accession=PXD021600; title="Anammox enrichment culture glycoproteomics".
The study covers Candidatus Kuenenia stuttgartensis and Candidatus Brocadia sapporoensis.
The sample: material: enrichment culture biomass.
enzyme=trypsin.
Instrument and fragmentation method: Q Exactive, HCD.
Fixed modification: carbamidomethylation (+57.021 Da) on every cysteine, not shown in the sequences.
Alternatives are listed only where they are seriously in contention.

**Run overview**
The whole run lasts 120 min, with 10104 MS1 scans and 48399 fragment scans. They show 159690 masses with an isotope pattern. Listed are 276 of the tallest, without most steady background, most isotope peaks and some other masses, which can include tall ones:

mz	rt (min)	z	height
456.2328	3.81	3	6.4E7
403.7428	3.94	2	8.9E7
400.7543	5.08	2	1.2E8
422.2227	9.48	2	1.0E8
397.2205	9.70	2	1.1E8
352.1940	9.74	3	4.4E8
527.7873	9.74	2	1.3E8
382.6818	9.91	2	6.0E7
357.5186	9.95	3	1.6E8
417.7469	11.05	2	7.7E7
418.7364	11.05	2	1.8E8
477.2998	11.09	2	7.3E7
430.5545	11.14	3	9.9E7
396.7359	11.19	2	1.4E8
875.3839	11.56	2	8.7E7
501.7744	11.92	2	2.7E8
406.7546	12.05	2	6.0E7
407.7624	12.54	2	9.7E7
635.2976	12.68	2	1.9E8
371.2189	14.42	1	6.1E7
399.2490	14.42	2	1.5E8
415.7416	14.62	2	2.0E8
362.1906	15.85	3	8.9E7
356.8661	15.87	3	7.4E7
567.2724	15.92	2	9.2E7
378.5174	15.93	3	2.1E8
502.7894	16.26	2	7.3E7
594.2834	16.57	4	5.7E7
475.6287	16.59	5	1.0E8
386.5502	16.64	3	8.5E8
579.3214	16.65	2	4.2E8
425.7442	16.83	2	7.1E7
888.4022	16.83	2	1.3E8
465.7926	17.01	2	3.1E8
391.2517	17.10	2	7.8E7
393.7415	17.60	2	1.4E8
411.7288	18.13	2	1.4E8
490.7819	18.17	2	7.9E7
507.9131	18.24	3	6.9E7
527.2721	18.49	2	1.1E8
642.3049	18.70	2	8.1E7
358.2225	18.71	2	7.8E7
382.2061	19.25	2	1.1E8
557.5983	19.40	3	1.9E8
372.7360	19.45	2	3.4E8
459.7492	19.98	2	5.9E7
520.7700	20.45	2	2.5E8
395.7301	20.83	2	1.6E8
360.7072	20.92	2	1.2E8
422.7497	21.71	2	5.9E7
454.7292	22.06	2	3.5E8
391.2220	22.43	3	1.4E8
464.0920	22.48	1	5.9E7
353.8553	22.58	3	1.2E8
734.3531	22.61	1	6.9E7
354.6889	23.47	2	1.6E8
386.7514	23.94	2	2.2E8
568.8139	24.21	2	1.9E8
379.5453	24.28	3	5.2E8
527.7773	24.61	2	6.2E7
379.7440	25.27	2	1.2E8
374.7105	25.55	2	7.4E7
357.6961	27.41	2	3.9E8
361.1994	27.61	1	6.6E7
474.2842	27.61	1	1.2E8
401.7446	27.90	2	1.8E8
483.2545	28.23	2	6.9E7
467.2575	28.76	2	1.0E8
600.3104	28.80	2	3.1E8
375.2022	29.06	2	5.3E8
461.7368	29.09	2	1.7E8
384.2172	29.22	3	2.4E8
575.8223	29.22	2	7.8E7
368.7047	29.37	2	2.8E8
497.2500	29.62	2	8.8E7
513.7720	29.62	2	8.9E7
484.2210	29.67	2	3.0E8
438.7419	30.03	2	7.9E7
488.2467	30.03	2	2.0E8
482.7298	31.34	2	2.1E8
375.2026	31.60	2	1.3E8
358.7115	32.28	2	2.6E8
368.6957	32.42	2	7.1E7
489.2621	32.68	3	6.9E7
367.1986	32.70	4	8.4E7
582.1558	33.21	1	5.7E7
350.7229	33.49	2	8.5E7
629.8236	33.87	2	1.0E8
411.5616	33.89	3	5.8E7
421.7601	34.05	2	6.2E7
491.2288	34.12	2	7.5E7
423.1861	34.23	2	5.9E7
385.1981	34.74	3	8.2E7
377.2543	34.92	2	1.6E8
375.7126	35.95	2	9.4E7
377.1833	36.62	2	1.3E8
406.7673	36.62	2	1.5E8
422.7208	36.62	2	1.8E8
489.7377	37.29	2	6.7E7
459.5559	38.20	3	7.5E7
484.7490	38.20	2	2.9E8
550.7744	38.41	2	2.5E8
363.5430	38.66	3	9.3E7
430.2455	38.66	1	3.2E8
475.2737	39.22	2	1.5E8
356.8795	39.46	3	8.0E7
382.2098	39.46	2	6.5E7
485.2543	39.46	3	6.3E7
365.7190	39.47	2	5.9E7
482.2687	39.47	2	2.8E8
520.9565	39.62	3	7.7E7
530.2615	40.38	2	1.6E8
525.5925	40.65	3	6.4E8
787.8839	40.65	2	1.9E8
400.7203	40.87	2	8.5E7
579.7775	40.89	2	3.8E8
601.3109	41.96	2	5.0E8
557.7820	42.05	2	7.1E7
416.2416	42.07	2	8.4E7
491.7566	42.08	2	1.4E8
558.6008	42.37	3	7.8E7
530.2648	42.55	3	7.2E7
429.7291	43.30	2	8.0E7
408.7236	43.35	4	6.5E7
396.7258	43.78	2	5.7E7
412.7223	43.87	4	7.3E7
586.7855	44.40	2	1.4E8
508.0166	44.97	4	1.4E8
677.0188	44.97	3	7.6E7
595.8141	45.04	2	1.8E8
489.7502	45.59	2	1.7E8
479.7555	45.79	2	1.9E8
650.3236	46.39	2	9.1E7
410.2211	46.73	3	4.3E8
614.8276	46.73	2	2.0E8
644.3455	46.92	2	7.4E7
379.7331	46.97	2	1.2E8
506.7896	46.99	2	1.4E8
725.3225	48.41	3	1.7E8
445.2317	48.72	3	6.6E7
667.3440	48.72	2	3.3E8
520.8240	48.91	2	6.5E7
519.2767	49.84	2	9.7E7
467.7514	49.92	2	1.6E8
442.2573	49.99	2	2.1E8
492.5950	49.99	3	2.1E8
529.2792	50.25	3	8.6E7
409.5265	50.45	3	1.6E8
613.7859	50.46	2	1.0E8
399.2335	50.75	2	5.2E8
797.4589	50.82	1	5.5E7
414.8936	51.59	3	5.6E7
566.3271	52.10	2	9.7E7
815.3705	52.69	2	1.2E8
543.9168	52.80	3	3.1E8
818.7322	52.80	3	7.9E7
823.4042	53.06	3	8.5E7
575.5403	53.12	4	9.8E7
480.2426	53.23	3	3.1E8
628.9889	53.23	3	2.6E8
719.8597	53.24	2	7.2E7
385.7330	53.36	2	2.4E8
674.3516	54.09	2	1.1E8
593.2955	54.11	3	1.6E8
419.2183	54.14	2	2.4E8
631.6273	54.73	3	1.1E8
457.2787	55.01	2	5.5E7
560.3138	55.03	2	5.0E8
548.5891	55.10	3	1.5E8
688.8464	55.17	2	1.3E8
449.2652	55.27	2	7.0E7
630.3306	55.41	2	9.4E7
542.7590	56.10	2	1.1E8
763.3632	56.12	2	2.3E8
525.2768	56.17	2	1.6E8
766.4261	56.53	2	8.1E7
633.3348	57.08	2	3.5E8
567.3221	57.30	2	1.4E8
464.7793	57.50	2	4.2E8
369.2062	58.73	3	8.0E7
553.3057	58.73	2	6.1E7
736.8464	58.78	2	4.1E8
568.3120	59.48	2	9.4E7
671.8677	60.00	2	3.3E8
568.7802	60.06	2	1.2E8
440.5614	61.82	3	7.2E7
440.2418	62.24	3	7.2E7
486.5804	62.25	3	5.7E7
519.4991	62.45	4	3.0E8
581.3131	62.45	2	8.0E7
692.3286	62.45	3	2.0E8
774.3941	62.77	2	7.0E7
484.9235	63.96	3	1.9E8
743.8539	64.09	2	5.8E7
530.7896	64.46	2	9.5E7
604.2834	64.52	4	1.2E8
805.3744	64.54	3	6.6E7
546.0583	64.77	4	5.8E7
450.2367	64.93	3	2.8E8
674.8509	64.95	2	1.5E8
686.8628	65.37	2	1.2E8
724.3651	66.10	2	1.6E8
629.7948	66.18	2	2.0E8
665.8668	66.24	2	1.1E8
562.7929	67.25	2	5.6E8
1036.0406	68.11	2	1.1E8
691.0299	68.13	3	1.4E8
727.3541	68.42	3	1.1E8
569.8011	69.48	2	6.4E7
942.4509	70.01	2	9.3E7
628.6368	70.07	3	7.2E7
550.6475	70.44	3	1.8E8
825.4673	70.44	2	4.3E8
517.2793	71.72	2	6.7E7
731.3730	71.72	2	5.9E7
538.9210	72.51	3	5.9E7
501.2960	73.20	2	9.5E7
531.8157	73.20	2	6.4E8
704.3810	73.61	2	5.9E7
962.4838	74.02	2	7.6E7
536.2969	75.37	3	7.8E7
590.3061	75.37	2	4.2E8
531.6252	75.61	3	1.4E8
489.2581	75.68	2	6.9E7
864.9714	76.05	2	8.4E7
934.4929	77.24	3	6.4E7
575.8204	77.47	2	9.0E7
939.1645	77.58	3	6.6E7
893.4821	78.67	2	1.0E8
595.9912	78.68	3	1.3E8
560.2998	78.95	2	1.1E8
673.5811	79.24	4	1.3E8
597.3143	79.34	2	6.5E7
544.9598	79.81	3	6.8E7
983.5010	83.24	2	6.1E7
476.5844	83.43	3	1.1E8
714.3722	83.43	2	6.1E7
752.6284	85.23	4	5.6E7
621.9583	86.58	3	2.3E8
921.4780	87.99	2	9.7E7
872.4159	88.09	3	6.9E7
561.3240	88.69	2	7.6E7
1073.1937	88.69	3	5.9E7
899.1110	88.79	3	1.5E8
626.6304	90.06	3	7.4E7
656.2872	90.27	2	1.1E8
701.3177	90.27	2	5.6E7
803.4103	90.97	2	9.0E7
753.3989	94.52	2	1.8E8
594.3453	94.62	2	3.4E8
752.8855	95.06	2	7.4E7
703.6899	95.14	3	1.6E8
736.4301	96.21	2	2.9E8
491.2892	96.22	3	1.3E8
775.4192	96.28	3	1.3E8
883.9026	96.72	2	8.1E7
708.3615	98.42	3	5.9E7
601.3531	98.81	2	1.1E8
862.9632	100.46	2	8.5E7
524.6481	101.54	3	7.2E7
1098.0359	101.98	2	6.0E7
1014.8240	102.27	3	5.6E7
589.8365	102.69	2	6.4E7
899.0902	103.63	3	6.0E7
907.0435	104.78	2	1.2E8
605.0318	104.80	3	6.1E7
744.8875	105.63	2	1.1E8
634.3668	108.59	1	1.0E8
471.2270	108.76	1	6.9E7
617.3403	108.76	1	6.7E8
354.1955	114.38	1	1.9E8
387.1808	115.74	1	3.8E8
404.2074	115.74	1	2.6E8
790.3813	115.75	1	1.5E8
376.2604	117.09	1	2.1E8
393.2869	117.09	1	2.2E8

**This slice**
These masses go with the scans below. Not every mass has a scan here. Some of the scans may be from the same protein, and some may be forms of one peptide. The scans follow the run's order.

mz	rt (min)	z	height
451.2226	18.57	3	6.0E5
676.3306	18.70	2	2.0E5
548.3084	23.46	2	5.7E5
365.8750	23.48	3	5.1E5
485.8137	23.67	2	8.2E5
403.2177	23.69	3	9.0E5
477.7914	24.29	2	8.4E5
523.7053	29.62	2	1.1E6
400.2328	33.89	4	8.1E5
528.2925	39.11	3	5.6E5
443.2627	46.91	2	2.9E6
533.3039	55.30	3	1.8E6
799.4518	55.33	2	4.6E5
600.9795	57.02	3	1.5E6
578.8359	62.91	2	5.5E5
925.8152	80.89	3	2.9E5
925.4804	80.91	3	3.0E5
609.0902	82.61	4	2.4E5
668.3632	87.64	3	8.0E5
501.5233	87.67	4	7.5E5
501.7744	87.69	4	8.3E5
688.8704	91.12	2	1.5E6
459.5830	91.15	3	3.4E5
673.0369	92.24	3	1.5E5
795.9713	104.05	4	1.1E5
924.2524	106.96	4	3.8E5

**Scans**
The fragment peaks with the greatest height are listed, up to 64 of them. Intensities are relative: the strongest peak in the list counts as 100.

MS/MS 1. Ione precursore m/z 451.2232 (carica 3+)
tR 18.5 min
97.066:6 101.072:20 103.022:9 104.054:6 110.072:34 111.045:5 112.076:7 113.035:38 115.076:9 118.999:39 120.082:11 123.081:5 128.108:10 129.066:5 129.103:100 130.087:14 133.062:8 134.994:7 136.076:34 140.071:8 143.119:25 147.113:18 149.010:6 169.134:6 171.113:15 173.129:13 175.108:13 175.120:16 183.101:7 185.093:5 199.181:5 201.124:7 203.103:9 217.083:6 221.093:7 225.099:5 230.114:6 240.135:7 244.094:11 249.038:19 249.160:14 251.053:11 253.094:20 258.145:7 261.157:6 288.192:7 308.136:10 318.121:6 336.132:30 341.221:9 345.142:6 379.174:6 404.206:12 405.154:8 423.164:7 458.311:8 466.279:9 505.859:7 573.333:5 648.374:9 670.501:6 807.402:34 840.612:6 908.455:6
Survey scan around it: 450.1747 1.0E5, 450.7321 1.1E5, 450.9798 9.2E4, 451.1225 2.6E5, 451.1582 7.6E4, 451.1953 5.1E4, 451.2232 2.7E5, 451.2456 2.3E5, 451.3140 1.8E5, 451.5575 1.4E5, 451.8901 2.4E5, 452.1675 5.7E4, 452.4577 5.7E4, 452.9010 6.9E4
ID: VTDQTPEDKYR, firm
From: Chaperone protein ClpB (clpB, Q1PWY3, Kuenenia stuttgartiensis)
Ions assigned: 136.076 [imm Y] | 807.402 [y6] | 101.072 [imm Q] | 175.120 [y1] | 173.129 [a2] | 404.206 [y6^2] | 466.279 [y3] | 201.124 [b2] | 908.455 [y7]

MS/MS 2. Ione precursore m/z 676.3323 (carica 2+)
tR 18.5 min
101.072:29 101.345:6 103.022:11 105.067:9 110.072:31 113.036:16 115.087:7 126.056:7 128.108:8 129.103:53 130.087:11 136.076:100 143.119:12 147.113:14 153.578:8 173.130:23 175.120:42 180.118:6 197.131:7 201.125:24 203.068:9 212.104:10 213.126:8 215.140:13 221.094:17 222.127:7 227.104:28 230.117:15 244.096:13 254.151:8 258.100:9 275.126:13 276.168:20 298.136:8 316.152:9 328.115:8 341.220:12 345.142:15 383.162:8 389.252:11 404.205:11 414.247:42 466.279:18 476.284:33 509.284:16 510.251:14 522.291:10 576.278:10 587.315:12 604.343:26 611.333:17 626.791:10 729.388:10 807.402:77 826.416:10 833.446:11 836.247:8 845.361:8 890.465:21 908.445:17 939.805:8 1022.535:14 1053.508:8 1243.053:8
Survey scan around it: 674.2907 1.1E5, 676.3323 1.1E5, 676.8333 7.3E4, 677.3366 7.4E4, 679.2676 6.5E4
The same neutral mass as scan 1, in a different charge state and at about the same time. Shared peaks include that scan's b2, y1, y3, y6, y6^2 and y7.
ID: VTDQTPEDKYR, firm
From: Chaperone protein ClpB (clpB, Q1PWY3, Kuenenia stuttgartiensis)
Ions assigned: 136.076 [imm Y] | 807.402 [y6] | 175.120 [y1] | 101.072 [imm Q] | 201.125 [b2] | 173.130 [a2] | 466.279 [y3] | 908.445 [y7] | 345.142 [TDQ internal] | 510.251 [y8-NH3^2] | 404.205 [y6^2] | 576.278 [y9^2] | 626.791 [y10^2] | 316.152 [b3] | 298.136 [b3-H2O]

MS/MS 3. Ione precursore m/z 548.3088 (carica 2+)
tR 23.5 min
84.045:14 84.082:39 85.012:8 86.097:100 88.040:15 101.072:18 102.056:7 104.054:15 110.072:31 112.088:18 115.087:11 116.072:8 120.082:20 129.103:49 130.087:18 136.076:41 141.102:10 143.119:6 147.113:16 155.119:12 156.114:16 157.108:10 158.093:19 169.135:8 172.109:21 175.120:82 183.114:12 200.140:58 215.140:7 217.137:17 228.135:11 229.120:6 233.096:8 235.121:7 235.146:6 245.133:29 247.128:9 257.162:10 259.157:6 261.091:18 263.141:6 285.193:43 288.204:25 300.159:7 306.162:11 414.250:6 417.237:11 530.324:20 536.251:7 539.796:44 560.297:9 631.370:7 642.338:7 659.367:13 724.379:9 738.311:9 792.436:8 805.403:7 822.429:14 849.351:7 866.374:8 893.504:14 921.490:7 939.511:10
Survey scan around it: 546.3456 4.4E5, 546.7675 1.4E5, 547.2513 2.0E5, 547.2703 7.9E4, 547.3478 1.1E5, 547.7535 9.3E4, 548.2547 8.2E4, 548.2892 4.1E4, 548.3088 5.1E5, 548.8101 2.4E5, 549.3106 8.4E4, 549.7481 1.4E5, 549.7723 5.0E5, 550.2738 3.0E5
ID: RFQQVYVR, firm
From: Chaperone protein ClpB (clpB, Q1PWY3, Kuenenia stuttgartiensis)
Ions assigned: 175.120 [y1] | 539.796 [prec-NH3^2] | 136.076 [imm Y] | 120.082 [imm F] | 158.093 [y1-NH3] | 112.088 [imm R-NH3] | 101.072 [imm Q] | 822.429 [b6] | 893.504 [a7] | 84.045 [imm Q-NH3] | 659.367 [b5] | 939.511 [y7] | 257.162 [y2-NH3] | 157.108 [y1-H2O] | 560.297 [b4] | 792.436 [y6] | 642.338 [b5-NH3] | 921.490 [b7] | 805.403 [b6-NH3] | 631.370 [a5]

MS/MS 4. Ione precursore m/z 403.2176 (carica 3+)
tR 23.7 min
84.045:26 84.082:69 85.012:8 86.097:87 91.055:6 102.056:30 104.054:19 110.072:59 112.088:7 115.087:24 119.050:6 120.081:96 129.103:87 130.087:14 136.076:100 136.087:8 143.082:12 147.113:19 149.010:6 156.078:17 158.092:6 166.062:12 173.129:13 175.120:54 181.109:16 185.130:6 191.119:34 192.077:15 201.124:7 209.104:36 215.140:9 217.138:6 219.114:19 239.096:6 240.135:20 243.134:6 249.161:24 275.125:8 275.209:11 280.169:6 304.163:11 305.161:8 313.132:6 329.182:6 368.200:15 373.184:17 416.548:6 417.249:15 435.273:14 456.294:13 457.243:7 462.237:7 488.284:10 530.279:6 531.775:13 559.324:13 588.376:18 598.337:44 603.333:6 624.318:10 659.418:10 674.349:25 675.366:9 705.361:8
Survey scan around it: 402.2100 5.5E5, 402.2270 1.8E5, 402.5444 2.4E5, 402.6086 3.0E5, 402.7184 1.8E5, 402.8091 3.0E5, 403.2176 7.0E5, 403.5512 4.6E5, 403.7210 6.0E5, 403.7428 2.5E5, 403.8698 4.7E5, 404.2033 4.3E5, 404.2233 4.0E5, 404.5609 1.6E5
ID: YIEKDAALER, firm
From: Chaperone protein ClpB (clpB, Q1PWY3, Kuenenia stuttgartiensis)
Ions assigned: 136.076 [imm Y] | 86.097 [imm L/I] | 84.082 [imm K-NH3] | 175.120 [y1] | 102.056 [imm E] | 84.045 [imm E-H2O] | 674.349 [y6] | 249.161 [a2] | 417.249 [y3] | 559.324 [y5] | 304.163 [y2] | 488.284 [y4] | 112.088 [imm R-NH3] | 457.243 [y8-H2O^2] | 158.092 [y1-NH3] | 280.169 [y5^2]

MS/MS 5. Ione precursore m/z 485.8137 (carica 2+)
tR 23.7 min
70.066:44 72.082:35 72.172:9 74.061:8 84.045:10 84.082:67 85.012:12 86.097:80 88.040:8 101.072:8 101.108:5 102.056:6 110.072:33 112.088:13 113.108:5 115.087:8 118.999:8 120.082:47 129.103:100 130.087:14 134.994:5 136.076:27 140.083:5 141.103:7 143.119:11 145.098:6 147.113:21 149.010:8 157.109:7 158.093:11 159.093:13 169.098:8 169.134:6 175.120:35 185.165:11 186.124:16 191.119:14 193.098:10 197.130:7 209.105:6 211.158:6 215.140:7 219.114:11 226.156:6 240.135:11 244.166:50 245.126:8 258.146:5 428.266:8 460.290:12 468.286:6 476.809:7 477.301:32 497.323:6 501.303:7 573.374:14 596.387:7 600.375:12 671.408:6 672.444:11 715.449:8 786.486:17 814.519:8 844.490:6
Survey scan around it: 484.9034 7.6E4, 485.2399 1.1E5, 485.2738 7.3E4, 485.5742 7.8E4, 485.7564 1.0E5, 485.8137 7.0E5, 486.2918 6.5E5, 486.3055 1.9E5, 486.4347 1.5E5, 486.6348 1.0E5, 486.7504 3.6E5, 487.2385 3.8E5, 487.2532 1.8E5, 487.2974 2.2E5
ID: RVIQVLSR, firm
From: Chaperone protein ClpB (clpB, Q1PWY3, Kuenenia stuttgartiensis)
Ions assigned: 86.097 [imm L/I] | 72.082 [imm V] | 175.120 [y1] | 477.301 [prec-NH3^2] | 112.088 [imm R-NH3] | 158.093 [y1-NH3] | 84.045 [imm Q-NH3] | 715.449 [y6] | 814.519 [y7] | 245.126 [y2-NH3] | 101.072 [imm Q] | 157.109 [y1-H2O] | 596.387 [b5] | 476.809 [prec-H2O^2] | 497.323 [b4]

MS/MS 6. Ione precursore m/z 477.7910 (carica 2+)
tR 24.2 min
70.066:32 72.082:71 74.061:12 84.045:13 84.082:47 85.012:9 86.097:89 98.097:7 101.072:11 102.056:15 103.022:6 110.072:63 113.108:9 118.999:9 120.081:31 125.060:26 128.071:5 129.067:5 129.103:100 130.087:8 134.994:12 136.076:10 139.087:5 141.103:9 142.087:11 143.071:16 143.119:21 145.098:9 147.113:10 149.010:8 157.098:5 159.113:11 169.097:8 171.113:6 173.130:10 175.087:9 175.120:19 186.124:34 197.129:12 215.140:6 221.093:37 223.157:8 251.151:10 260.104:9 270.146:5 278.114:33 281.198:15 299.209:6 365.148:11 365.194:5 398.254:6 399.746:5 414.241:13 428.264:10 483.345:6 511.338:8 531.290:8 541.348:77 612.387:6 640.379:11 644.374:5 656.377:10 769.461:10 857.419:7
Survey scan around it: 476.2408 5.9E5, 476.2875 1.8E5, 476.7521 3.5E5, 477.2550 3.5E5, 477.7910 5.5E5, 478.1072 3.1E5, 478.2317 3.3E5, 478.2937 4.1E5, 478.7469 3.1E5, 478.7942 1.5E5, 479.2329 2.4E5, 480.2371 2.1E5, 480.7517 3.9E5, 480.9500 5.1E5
ID: GKLDPVIGR, firm
From: Chaperone protein ClpB (clpB, Q1PWY3, Kuenenia stuttgartiensis)
Ions assigned: 86.097 [imm L/I] | 541.348 [y5] | 72.082 [imm V] | 84.082 [imm K-NH3] | 186.124 [b2] | 70.066 [imm P] | 175.120 [y1] | 281.198 [b3-H2O] | 414.241 [b4] | 769.461 [y7] | 656.377 [y6] | 169.097 [b2-NH3] | 299.209 [b3]

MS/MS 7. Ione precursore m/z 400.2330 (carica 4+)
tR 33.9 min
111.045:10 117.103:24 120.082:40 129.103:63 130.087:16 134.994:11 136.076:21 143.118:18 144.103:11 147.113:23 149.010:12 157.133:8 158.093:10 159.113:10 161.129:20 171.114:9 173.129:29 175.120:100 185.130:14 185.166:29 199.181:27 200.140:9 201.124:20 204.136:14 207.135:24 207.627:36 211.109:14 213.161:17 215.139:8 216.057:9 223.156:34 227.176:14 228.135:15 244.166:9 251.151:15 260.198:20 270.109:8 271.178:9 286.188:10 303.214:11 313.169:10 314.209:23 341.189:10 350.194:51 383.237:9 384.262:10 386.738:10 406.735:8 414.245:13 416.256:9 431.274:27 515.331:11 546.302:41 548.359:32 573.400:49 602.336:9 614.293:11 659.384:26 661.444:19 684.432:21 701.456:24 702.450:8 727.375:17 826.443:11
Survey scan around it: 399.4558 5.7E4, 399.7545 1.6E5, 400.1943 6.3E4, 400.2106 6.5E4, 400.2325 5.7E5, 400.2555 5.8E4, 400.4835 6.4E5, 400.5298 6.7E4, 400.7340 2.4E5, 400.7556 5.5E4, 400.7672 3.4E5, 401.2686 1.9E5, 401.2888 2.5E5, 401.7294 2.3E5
ID: ILNEAGIDRENILK, good
From: Chaperone protein ClpB (clpB, Q1PWY3, Kuenenia stuttgartiensis)
Ions assigned: 129.103 [y1-H2O] | 199.181 [a2] | 147.113 [y1] | 260.198 [y2] | 130.087 [y1-NH3] | 227.176 [b2] | 386.738 [y6^2] | 244.166 [y4^2]

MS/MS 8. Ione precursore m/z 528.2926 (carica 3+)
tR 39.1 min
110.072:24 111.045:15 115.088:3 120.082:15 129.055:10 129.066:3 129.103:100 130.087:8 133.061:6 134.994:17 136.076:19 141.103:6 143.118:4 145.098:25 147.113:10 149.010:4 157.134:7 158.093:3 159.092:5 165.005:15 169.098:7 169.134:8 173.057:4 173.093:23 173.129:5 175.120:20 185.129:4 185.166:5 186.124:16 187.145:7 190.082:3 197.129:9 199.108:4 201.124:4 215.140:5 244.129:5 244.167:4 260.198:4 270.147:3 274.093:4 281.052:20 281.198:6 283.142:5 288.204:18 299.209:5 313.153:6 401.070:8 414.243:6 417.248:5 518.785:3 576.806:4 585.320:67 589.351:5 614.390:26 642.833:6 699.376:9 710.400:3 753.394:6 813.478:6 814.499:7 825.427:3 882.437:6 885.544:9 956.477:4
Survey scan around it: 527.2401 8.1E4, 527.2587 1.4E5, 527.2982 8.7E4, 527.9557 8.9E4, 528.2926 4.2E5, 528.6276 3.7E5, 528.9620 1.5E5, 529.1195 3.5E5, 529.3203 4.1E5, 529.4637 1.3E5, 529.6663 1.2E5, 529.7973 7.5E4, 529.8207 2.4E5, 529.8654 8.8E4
Compared with scan 6, this peptide measures about 628.29 Da heavier. Shared peaks include scan 6's b2, b3 and y1.
ID: GKLDPVIGRDDEIR, good
From: Chaperone protein ClpB (clpB, Q1PWY3, Kuenenia stuttgartiensis)
Ions assigned: 585.320 [y10^2] | 175.120 [y1] | 288.204 [y2] | 186.124 [b2] | 699.376 [y12^2] | 169.098 [b2-NH3] | 642.833 [y11^2] | 141.103 [b3-H2O^2] | 281.198 [b3-H2O] | 417.248 [y3] | 299.209 [b3] | 576.806 [y10-NH3^2] | 956.477 [y8-NH3] | 199.108 [b4-NH3^2] | 158.093 [y1-NH3]

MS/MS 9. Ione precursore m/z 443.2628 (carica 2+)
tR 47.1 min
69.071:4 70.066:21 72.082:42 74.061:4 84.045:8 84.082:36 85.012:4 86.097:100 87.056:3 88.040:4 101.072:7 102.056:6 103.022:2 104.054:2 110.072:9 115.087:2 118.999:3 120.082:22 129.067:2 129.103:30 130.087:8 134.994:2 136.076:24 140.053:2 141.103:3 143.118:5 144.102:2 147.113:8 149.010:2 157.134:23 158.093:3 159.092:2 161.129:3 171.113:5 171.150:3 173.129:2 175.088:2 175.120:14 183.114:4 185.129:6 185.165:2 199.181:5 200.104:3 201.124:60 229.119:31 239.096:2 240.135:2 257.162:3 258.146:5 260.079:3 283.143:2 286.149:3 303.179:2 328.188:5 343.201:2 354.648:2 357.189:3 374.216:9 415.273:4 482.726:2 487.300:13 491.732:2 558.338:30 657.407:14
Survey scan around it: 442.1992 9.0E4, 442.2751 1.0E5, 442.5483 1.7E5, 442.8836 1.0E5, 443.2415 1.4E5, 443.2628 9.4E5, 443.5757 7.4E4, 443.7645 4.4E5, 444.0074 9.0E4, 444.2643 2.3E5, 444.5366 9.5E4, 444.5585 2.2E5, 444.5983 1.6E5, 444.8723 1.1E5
ID: DLVALAQR, firm
From: Chaperone protein ClpB (clpB, Q1PWY3, Kuenenia stuttgartiensis)
Ions assigned: 86.097 [imm L/I] | 201.124 [a2] | 72.082 [imm V] | 229.119 [b2] | 558.338 [y5] | 157.134 [AL-CO internal] | 175.120 [y1] | 657.407 [y6] | 487.300 [y4] | 374.216 [y3] | 84.045 [imm Q-NH3] | 101.072 [imm Q] | 185.129 [AL internal] | 143.118 [VA-CO internal] | 171.113 [VA internal] | 328.188 [b3] | 88.040 [a1] | 286.149 [y2-NH3] | 357.189 [y3-NH3] | 158.093 [y1-NH3] | 200.104 [AQ internal] | 303.179 [y2]

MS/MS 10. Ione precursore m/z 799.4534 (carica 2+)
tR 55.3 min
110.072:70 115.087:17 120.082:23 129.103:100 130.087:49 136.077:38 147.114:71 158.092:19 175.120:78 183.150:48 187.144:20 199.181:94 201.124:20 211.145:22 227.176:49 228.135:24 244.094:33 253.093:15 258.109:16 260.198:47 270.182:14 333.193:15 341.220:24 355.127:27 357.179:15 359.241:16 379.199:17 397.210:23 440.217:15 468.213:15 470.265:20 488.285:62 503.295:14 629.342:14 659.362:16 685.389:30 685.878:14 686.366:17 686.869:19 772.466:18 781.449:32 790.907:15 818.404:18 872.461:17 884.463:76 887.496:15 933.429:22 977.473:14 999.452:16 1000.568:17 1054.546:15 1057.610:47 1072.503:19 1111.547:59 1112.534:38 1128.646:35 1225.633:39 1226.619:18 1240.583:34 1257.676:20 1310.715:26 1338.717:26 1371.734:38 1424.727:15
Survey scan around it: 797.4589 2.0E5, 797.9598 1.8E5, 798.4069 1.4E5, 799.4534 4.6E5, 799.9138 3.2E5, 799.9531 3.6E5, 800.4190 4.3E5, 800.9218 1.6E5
The same neutral mass as scan 7, in a different charge state, but 21 min later. Recurring here: that scan's b2, y1 and y2.
ID: ILNEAGIDRENILK, firm
From: Chaperone protein ClpB (clpB, Q1PWY3, Kuenenia stuttgartiensis)
Ions assigned: 129.103 [y1-H2O] | 199.181 [a2] | 147.114 [y1] | 227.176 [b2] | 130.087 [y1-NH3] | 1057.610 [y9] | 260.198 [y2] | 1225.633 [b11] | 1371.734 [y12] | 1128.646 [y10] | 1338.717 [b12] | 1310.715 [a12] | 341.220 [b3] | 470.265 [b4] | 1257.676 [y11] | 686.869 [y12^2 isotope] | 772.466 [y6] | 686.366 [y12^2] | 1000.568 [y8] | 258.109 [EAG internal] | 357.179 [LNE internal] | 887.496 [y7] | 629.342 [y11^2]

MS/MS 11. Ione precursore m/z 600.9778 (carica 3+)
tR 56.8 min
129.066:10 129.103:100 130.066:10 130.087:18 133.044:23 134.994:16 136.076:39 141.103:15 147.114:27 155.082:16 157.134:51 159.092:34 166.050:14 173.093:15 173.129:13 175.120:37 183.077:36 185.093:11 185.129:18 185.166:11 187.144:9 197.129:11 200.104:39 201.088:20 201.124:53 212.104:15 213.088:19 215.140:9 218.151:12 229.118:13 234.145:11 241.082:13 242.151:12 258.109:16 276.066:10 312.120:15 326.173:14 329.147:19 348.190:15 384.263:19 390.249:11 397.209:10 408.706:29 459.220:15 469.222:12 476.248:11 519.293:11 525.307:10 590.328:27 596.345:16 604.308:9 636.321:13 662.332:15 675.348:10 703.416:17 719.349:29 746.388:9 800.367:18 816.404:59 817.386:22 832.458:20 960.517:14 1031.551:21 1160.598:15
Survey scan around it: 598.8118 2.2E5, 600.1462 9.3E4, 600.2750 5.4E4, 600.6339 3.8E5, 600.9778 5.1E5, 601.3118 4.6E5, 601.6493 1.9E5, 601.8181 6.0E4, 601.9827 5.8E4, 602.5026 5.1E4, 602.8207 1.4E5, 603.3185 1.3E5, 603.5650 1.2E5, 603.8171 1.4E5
ID: AQEAIQEAQELAESKR, firm
From: Chaperone protein ClpB (clpB, Q1PWY3, Kuenenia stuttgartiensis)
Ions assigned: 200.104 [b2] | 175.120 [y1] | 183.077 [b2-NH3] | 590.328 [y5] | 1031.551 [y9] | 832.458 [y7] | 329.147 [b3] | 703.416 [y6] | 1160.598 [y10] | 312.120 [b3-NH3] | 960.517 [y8] | 636.321 [y11-NH3^2] | 390.249 [y3] | 519.293 [y4]
Probably co-isolated: ALKAPDLCDPGWQNSK (3+, m/z 600.63): 147.114 [y1] | 185.129 [b2] | 234.145 [y2] | 348.190 [y3] | 384.263 [b4] | 476.248 [y4] | 596.345 [b6] | 662.332 [y5] | 719.349 [y6] | 816.404 [y7]

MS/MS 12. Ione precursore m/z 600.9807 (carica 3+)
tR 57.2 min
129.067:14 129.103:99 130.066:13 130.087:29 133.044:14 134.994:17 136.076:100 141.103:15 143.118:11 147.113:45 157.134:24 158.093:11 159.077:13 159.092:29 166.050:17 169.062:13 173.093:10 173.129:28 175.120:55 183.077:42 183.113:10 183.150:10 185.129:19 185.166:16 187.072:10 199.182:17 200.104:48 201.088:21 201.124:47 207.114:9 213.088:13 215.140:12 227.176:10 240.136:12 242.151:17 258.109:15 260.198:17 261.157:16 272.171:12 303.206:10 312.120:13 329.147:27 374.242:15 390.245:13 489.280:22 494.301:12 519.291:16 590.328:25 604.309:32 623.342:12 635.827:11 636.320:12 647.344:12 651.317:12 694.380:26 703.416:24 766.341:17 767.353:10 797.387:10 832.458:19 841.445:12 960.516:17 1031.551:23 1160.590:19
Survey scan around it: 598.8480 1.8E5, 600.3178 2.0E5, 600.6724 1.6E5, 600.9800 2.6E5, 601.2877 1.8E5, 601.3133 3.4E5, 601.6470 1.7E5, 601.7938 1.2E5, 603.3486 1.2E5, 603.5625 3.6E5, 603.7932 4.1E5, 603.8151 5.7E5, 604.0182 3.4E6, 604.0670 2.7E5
Same precursor as scan 11 and at about the same time. Recurring here: that scan's y3, y4, y5, y6, y7, y8, y9 and y10.
ID: AQEAIQEAQELAESKR, good
From: Chaperone protein ClpB (clpB, Q1PWY3, Kuenenia stuttgartiensis)
Ions assigned: 175.120 [y1] | 200.104 [b2] | 183.077 [b2-NH3] | 329.147 [b3] | 590.328 [y5] | 703.416 [y6] | 1031.551 [y9] | 1160.590 [y10] | 832.458 [y7] | 960.516 [y8] | 519.291 [y4] | 312.120 [b3-NH3] | 390.245 [y3] | 636.320 [y11-NH3^2] | 635.827 [y11-H2O^2] | 158.093 [y1-NH3]

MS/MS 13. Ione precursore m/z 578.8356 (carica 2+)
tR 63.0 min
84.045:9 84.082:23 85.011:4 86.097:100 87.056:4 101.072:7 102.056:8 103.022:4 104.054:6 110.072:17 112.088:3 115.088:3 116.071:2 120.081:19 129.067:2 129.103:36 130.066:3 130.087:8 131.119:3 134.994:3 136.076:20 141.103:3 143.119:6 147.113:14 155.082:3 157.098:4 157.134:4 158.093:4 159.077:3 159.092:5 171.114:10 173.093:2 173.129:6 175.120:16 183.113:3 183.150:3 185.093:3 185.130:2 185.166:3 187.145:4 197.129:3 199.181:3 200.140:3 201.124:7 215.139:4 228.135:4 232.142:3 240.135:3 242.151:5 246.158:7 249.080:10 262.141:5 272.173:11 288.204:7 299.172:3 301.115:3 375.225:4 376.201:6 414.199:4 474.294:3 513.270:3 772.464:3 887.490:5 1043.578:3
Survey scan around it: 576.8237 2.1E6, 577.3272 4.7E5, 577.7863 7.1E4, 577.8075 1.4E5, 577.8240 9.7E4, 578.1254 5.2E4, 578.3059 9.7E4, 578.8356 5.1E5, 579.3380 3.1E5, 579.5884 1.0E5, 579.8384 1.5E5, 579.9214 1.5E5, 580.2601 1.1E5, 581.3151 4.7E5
ID: LGVDANIVLDK, firm
From: Chaperone protein ClpB (clpB, Q1PWY3, Kuenenia stuttgartiensis)
Ions assigned: 86.097 [imm L/I] | 129.103 [y1-H2O] | 84.082 [imm K-NH3] | 147.113 [y1] | 171.114 [b2] | 130.087 [y1-NH3] | 143.119 [a2] | 262.141 [y2] | 887.490 [y8] | 375.225 [y3] | 87.056 [imm N] | 414.199 [DANI internal] | 301.115 [DAN internal] | 474.294 [y4] | 772.464 [y7] | 299.172 [ANI internal] | 1043.578 [y10]

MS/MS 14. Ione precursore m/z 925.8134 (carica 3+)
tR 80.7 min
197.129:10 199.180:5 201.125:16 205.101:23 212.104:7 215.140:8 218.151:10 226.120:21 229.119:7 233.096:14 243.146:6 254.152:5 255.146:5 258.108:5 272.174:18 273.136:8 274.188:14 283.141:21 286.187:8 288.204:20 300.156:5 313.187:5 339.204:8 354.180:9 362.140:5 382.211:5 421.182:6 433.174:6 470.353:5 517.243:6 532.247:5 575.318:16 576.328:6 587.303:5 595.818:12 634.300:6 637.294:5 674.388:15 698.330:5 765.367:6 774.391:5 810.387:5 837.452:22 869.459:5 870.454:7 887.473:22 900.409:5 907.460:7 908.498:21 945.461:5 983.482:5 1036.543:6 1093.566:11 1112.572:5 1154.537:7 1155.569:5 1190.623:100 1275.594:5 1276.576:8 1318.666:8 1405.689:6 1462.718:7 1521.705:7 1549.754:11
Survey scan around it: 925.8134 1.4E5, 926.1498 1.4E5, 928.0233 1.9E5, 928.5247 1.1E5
ID: TMEAVNKLPQISGSGAPGQAYVSAELR via the M+1 peak, firm
From: Chaperone protein ClpB (clpB, Q1PWY3, Kuenenia stuttgartiensis)
Ions assigned: 1190.623 [y11] | 205.101 [a2] | 837.452 [y7] | 887.473 [b8] | 226.120 [PQ internal] | 908.498 [y8] | 283.141 [PGQ internal] | 288.204 [y2] | 201.125 [IS internal] | 575.318 [y5] | 674.388 [y6] | 233.096 [b2] | 595.818 [y11^2] | 1093.566 [y10] | 1549.754 [y16] | 354.180 [APGQ internal] | 339.204 [LPQ internal] | 1318.666 [y13] | 1462.718 [y15] | 870.454 [b8-NH3] | 1036.543 [y9] | 433.174 [b4] | 243.146 [NK internal] | 517.243 [PGQAY internal] | 1405.689 [y14] | 869.459 [b8-H2O] | 362.140 [b3] | 1112.572 [b10] | 532.247 [b5] | 300.156 [EAV internal] | 587.303 [y11-NH3^2] | 774.391 [b7]

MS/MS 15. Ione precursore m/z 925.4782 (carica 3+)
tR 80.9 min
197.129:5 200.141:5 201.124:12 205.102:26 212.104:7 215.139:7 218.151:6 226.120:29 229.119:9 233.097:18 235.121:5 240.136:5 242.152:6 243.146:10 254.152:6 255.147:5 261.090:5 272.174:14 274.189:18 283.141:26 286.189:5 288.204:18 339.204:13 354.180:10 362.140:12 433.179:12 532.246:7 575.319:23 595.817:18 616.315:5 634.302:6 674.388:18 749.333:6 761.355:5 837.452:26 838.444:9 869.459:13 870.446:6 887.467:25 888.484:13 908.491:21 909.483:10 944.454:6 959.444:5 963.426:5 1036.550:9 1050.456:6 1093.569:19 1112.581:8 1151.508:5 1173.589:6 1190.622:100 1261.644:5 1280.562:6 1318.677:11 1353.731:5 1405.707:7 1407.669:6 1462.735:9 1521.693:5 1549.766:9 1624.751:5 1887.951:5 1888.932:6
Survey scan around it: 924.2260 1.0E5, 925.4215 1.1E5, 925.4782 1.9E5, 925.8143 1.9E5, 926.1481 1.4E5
ID: TMEAVNKLPQISGSGAPGQAYVSAELR, firm
From: Chaperone protein ClpB (clpB, Q1PWY3, Kuenenia stuttgartiensis)
Ions assigned: 1190.622 [y11] | 226.120 [PQ internal] | 283.141 [PGQ internal] | 205.102 [a2] | 837.452 [y7] | 887.467 [b8] | 575.319 [y5] | 908.491 [y8] | 1093.569 [y10] | 233.097 [b2] | 674.388 [y6] | 288.204 [y2] | 595.817 [y11^2] | 339.204 [LPQ internal] | 869.459 [b8-H2O] | 362.140 [b3] | 201.124 [IS internal] | 433.179 [b4] | 1318.677 [y13] | 243.146 [NK internal] | 354.180 [APGQ internal] | 1462.735 [y15] | 1036.550 [y9] | 1549.766 [y16] | 1112.581 [b10] | 532.246 [b5] | 1405.707 [y14] | 870.446 [b8-NH3] | 242.152 [QI internal] | 1173.589 [y11-NH3] | 1887.951 [y19] | 616.315 [PGQAYV internal] | 1261.644 [y12] | 261.090 [ME internal]

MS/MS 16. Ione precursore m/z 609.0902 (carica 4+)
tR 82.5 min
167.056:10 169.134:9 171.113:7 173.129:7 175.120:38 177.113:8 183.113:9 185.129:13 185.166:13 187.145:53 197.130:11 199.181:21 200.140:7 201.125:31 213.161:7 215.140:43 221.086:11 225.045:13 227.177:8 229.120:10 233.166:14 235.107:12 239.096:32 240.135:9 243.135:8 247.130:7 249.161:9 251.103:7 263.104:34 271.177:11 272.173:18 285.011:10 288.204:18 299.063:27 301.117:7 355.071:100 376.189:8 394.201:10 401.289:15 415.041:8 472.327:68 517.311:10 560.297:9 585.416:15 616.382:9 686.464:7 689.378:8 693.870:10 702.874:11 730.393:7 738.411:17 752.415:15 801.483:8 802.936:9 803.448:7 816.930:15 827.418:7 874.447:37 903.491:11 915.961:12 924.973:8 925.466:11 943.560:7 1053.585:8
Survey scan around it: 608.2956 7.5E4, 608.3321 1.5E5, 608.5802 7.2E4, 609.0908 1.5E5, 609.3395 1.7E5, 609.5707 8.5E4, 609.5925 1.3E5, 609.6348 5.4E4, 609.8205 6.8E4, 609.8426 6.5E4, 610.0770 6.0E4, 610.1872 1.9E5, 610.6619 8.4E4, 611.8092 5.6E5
ID: RFQQVYVREPTVEDTIAILR, firm
From: Chaperone protein ClpB (clpB, Q1PWY3, Kuenenia stuttgartiensis)
Ions assigned: 472.327 [y4] | 175.120 [y1] | 874.447 [b14^2] | 288.204 [y2] | 585.416 [y5] | 401.289 [y3] | 752.415 [b12^2] | 816.930 [b13^2] | 915.961 [b15-H2O^2] | 271.177 [y2-NH3] | 702.874 [b11^2] | 903.491 [b7-H2O] | 693.870 [b11-H2O^2] | 560.297 [b4] | 801.483 [y7] | 924.973 [b15^2] | 686.464 [y6]

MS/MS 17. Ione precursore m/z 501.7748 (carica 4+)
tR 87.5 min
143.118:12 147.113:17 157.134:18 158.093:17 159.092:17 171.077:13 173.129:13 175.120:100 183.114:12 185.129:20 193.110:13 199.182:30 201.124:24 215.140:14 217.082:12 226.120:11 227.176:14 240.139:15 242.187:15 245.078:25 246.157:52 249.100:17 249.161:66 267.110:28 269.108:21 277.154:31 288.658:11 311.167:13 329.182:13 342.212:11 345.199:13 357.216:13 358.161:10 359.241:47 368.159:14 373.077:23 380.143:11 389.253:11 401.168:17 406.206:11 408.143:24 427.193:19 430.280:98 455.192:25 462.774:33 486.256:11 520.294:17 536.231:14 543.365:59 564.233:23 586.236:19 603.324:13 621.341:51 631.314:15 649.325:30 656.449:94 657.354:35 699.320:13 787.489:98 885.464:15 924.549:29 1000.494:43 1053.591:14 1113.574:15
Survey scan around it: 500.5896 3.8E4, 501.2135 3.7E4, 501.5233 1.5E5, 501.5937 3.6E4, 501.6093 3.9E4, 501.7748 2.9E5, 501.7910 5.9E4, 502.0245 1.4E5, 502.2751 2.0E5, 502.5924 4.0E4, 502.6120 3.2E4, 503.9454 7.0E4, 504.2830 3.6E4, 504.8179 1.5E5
ID: LKDEYLSTEHMLLALAR via the M+1 peak, firm
From: Chaperone protein ClpB (clpB, Q1PWY3, Kuenenia stuttgartiensis)
Ions assigned: 175.120 [y1] | 787.489 [y7] | 430.280 [y4] | 656.449 [y6] | 249.161 [YL-CO internal] | 543.365 [y5] | 246.157 [y2] | 621.341 [y11^2] | 359.241 [y3] | 462.774 [y8^2] | 277.154 [YL internal] | 649.325 [b5] | 199.182 [LL-CO internal] | 924.549 [y8] | 267.110 [EH internal] | 455.192 [STEH internal] | 245.078 [DE internal] | 201.124 [LS internal] | 408.143 [DEY internal] | 269.108 [HM internal] | 185.129 [LA internal] | 157.134 [LA-CO internal] | 158.093 [y1-NH3] | 249.100 [EH-H2O internal] | 631.314 [b5-H2O] | 242.187 [b2] | 227.176 [LL internal] | 368.159 [TEH internal] | 1053.591 [y9] | 357.216 [b3] | 173.129 [LS-CO internal] | 183.114 [LS-H2O internal] | 217.082 [DE-CO internal] | 406.206 [b10^3] | 342.212 [y3-NH3] | 486.256 [b4]

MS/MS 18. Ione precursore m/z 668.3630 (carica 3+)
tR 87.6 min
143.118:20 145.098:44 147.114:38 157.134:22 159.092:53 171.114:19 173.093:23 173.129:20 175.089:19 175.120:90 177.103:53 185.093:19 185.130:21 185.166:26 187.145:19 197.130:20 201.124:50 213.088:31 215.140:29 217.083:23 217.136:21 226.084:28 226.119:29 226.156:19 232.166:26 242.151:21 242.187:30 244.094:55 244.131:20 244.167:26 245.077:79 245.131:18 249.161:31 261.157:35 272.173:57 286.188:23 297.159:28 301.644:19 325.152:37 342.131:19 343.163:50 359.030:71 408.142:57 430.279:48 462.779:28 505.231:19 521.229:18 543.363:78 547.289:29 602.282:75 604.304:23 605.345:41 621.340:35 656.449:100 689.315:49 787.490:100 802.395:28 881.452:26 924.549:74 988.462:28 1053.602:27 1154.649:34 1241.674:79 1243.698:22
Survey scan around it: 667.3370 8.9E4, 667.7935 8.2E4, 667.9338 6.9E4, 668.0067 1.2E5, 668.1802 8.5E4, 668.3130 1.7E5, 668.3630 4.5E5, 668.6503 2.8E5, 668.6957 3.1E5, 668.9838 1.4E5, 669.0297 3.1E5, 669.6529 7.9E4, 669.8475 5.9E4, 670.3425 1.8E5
ID: LKDEYLSTEHMLLALAR, firm
From: Chaperone protein ClpB (clpB, Q1PWY3, Kuenenia stuttgartiensis)
Ions assigned: 787.490 [y7] | 656.449 [y6] | 175.120 [y1] | 1241.674 [y11] | 543.363 [y5] | 924.549 [y8] | 408.142 [DEY internal] | 430.279 [y4] | 621.340 [y11^2] | 1154.649 [y10] | 242.187 [b2] | 462.779 [y8^2] | 1053.602 [y9] | 881.452 [y15^2] | 521.229 [DEYL internal]

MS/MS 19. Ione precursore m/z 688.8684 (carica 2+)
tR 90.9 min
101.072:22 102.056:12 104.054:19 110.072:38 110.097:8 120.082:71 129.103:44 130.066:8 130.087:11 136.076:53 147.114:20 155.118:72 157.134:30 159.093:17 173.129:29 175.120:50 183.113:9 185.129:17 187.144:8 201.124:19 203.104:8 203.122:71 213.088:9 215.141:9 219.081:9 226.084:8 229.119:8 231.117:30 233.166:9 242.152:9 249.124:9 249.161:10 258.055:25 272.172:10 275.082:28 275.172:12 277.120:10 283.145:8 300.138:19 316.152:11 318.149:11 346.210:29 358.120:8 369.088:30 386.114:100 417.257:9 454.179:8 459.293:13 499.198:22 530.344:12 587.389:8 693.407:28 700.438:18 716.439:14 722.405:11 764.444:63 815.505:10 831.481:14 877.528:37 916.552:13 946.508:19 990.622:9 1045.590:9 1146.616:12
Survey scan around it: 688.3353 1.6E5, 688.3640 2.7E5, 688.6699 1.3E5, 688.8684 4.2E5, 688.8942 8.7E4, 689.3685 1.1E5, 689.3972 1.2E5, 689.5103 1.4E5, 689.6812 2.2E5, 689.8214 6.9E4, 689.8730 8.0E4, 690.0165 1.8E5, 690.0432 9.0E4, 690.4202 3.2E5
ID: VMSLDMGALIAGAK, firm
From: Chaperone protein ClpB (clpB, Q1PWY3, Kuenenia stuttgartiensis)
Ions assigned: 203.122 [a2] | 129.103 [y1-H2O] | 231.117 [b2] | 346.210 [y4] | 147.114 [y1] | 201.124 [y2-NH3] | 946.508 [y10] | 300.138 [b3-H2O] | 104.054 [imm M] | 700.438 [y8] | 831.481 [y9] | 459.293 [y5] | 275.172 [y3] | 1146.616 [y12] | 318.149 [b3] | 130.087 [y1-NH3] | 316.152 [SLD internal] | 242.152 [GAL internal]

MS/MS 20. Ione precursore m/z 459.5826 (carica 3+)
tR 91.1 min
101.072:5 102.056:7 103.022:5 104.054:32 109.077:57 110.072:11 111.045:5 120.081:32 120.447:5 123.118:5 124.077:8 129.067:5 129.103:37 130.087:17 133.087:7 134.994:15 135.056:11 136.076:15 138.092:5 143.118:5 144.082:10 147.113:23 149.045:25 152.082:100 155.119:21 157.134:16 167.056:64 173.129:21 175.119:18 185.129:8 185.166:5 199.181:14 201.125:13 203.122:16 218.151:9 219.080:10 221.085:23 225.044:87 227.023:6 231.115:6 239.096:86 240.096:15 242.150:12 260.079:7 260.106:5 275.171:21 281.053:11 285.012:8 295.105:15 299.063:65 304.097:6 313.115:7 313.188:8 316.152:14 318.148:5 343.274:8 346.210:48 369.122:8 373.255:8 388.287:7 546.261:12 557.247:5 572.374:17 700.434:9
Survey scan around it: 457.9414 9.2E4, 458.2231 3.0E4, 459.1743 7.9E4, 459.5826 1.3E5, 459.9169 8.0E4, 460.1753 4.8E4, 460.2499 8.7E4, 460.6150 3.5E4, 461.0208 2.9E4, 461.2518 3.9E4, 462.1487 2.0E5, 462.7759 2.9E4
The same neutral mass as scan 19, at another charge and at about the same time. The peaks in common include scan 19's b2, b3, y1, y3, y4 and y8.
ID: VMSLDMGALIAGAK, firm
From: Chaperone protein ClpB (clpB, Q1PWY3, Kuenenia stuttgartiensis)
Ions assigned: 346.210 [y4] | 129.103 [y1-H2O] | 104.054 [imm M] | 147.113 [y1] | 275.171 [y3] | 572.374 [y6] | 130.087 [y1-NH3] | 203.122 [a2] | 201.125 [y2-NH3] | 546.261 [b5] | 218.151 [y2] | 700.434 [y8] | 231.115 [b2] | 138.092 [y3^2] | 318.148 [b3]

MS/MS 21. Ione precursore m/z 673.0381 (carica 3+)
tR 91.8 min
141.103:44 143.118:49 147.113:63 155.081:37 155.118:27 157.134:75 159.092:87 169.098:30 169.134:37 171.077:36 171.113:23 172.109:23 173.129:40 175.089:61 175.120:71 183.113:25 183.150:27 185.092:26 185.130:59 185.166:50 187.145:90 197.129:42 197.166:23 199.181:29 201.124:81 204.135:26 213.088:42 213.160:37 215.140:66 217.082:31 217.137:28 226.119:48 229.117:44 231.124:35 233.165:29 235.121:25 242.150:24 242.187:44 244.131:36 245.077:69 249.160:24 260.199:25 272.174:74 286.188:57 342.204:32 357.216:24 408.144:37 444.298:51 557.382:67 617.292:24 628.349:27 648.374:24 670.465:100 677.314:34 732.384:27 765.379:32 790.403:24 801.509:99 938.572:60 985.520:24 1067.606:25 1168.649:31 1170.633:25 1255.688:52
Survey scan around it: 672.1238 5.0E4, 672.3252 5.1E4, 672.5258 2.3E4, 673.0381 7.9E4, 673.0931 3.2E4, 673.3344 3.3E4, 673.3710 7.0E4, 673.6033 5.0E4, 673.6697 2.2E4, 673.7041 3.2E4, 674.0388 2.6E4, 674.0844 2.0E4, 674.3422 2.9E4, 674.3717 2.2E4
ID: LKDEYLSTEHMLLALAR[Methyl], tentative
From: Chaperone protein ClpB (clpB, Q1PWY3, Kuenenia stuttgartiensis), if the peptide is right
Ions assigned: 670.465 [y6] | 801.509 [y7] | 557.382 [y5] | 938.572 [y8] | 1255.688 [y11] | 444.298 [y4] | 242.187 [b2] | 408.144 [DEY internal] | 1168.649 [y10] | 628.349 [y11^2] | 235.121 [b4-NH3^2] | 1067.606 [y9] | 357.216 [b3] | 172.109 [y1-NH3]

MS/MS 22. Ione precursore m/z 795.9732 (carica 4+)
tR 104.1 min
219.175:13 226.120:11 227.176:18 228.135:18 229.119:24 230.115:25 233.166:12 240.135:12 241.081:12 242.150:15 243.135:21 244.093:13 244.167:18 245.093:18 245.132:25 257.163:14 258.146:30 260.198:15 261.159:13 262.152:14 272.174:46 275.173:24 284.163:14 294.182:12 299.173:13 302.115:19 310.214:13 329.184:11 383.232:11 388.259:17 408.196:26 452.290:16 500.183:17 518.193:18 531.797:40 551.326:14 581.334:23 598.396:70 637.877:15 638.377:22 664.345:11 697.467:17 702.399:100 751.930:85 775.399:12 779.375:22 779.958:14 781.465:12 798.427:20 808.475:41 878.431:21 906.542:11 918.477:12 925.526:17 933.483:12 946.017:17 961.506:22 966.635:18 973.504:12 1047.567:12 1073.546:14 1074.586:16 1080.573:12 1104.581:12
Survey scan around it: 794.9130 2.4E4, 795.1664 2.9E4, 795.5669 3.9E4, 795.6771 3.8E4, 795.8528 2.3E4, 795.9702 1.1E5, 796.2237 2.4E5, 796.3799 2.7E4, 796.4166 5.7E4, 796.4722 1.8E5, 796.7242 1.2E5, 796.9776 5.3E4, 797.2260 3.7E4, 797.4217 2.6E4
ID: RQQQILSAHVLEVLLTQEQGIVVPLLQK, good
From: Chaperone protein ClpB (clpB, Q1PWY3, Kuenenia stuttgartiensis)
Ions assigned: 702.399 [b12^2] | 751.930 [b13^2] | 598.396 [y5] | 808.475 [b14^2] | 531.797 [b9^2] | 258.146 [y2-NH3] | 275.173 [y2] | 581.334 [b10^2] | 638.377 [b11^2 isotope] | 966.635 [y9] | 925.526 [b8] | 388.259 [y3] | 697.467 [y6] | 452.290 [PLLQ internal] | 637.877 [b11^2] | 257.163 [y2-H2O] | 310.214 [VPL internal] | 299.173 [QGI internal] | 906.542 [b16-H2O^2]

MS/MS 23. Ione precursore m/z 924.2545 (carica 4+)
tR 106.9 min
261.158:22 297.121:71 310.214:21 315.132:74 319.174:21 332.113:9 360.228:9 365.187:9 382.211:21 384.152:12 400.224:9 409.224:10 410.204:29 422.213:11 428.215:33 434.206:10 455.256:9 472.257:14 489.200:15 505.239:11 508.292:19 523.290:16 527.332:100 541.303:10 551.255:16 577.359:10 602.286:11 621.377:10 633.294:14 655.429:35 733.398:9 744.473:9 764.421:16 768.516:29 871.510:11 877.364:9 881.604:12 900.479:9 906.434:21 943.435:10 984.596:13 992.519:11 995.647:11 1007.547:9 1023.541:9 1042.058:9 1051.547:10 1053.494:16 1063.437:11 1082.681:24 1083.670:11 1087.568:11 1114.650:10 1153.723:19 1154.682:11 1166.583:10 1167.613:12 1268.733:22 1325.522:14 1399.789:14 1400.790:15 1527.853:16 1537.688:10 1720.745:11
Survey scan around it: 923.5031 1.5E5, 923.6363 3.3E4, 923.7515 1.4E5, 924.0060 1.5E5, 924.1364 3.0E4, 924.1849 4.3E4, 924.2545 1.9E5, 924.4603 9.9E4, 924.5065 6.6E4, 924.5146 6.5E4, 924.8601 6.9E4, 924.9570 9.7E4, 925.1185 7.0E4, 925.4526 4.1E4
ID: EGQIILFIDELHTVVGAGAAEGAMDASNLLKPALAR via the M+3 peak, good
From: Chaperone protein ClpB (clpB, Q1PWY3, Kuenenia stuttgartiensis)
Ions assigned: 527.332 [y5] | 315.132 [b3] | 297.121 [b3-H2O] | 655.429 [y6] | 428.215 [b4] | 768.516 [y7] | 410.204 [b4-H2O] | 1082.681 [y10] | 1268.733 [y12] | 1153.723 [y11] | 1527.853 [y15] | 764.421 [y15^2] | 523.290 [b5-H2O] | 1400.790 [y13 isotope] | 1399.789 [y13] | 881.604 [y8] | 992.519 [y21^2] | 995.647 [y9] | 541.303 [b5] | 577.359 [y11^2] | 400.224 [a4] | 1042.058 [y22^2]

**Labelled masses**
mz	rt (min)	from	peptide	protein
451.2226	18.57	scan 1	VTDQTPEDKYR	clpB
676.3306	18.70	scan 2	VTDQTPEDKYR	clpB
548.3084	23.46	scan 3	RFQQVYVR	clpB
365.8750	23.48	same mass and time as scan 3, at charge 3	RFQQVYVR	clpB
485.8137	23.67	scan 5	RVIQVLSR	clpB
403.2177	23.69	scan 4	YIEKDAALER	clpB
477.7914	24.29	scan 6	GKLDPVIGR	clpB
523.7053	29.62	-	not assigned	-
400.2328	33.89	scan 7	ILNEAGIDRENILK	clpB
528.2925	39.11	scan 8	GKLDPVIGRDDEIR	clpB
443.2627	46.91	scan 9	DLVALAQR	clpB
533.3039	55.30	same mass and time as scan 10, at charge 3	ILNEAGIDRENILK	clpB
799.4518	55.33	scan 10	ILNEAGIDRENILK	clpB
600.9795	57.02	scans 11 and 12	AQEAIQEAQELAESKR	clpB
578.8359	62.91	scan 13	LGVDANIVLDK	clpB
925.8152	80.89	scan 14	TMEAVNKLPQISGSGAPGQAYVSAELR via the M+1 peak	clpB
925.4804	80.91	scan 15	TMEAVNKLPQISGSGAPGQAYVSAELR	clpB
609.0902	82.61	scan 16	RFQQVYVREPTVEDTIAILR	clpB
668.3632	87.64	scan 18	LKDEYLSTEHMLLALAR	clpB
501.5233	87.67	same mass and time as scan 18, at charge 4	LKDEYLSTEHMLLALAR	clpB
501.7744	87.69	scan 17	LKDEYLSTEHMLLALAR via the M+1 peak	clpB
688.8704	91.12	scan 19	VMSLDMGALIAGAK	clpB
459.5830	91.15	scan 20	VMSLDMGALIAGAK	clpB
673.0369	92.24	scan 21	LKDEYLSTEHMLLALAR[Methyl] (only a guess)	clpB, if the peptide is right
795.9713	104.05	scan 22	RQQQILSAHVLEVLLTQEQGIVVPLLQK	clpB
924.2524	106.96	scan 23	EGQIILFIDELHTVVGAGAAEGAMDASNLLKPALAR via the M+3 peak	clpB

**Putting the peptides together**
- Scans 1, 2, 3, 4, 5, 6, 7, 8, 9, 10, 11, 12, 13, 14, 15, 16, 17, 18, 19, 20, 22 and 23: 16 peptides of Chaperone protein ClpB (clpB, Q1PWY3, Kuenenia stuttgartiensis). These scans cover residues 10-90, 103-119, 128-141, 152-162, 170-199, 240-253, 273-308 and 325-354 of its 864 residues. Scan 21 may belong here too.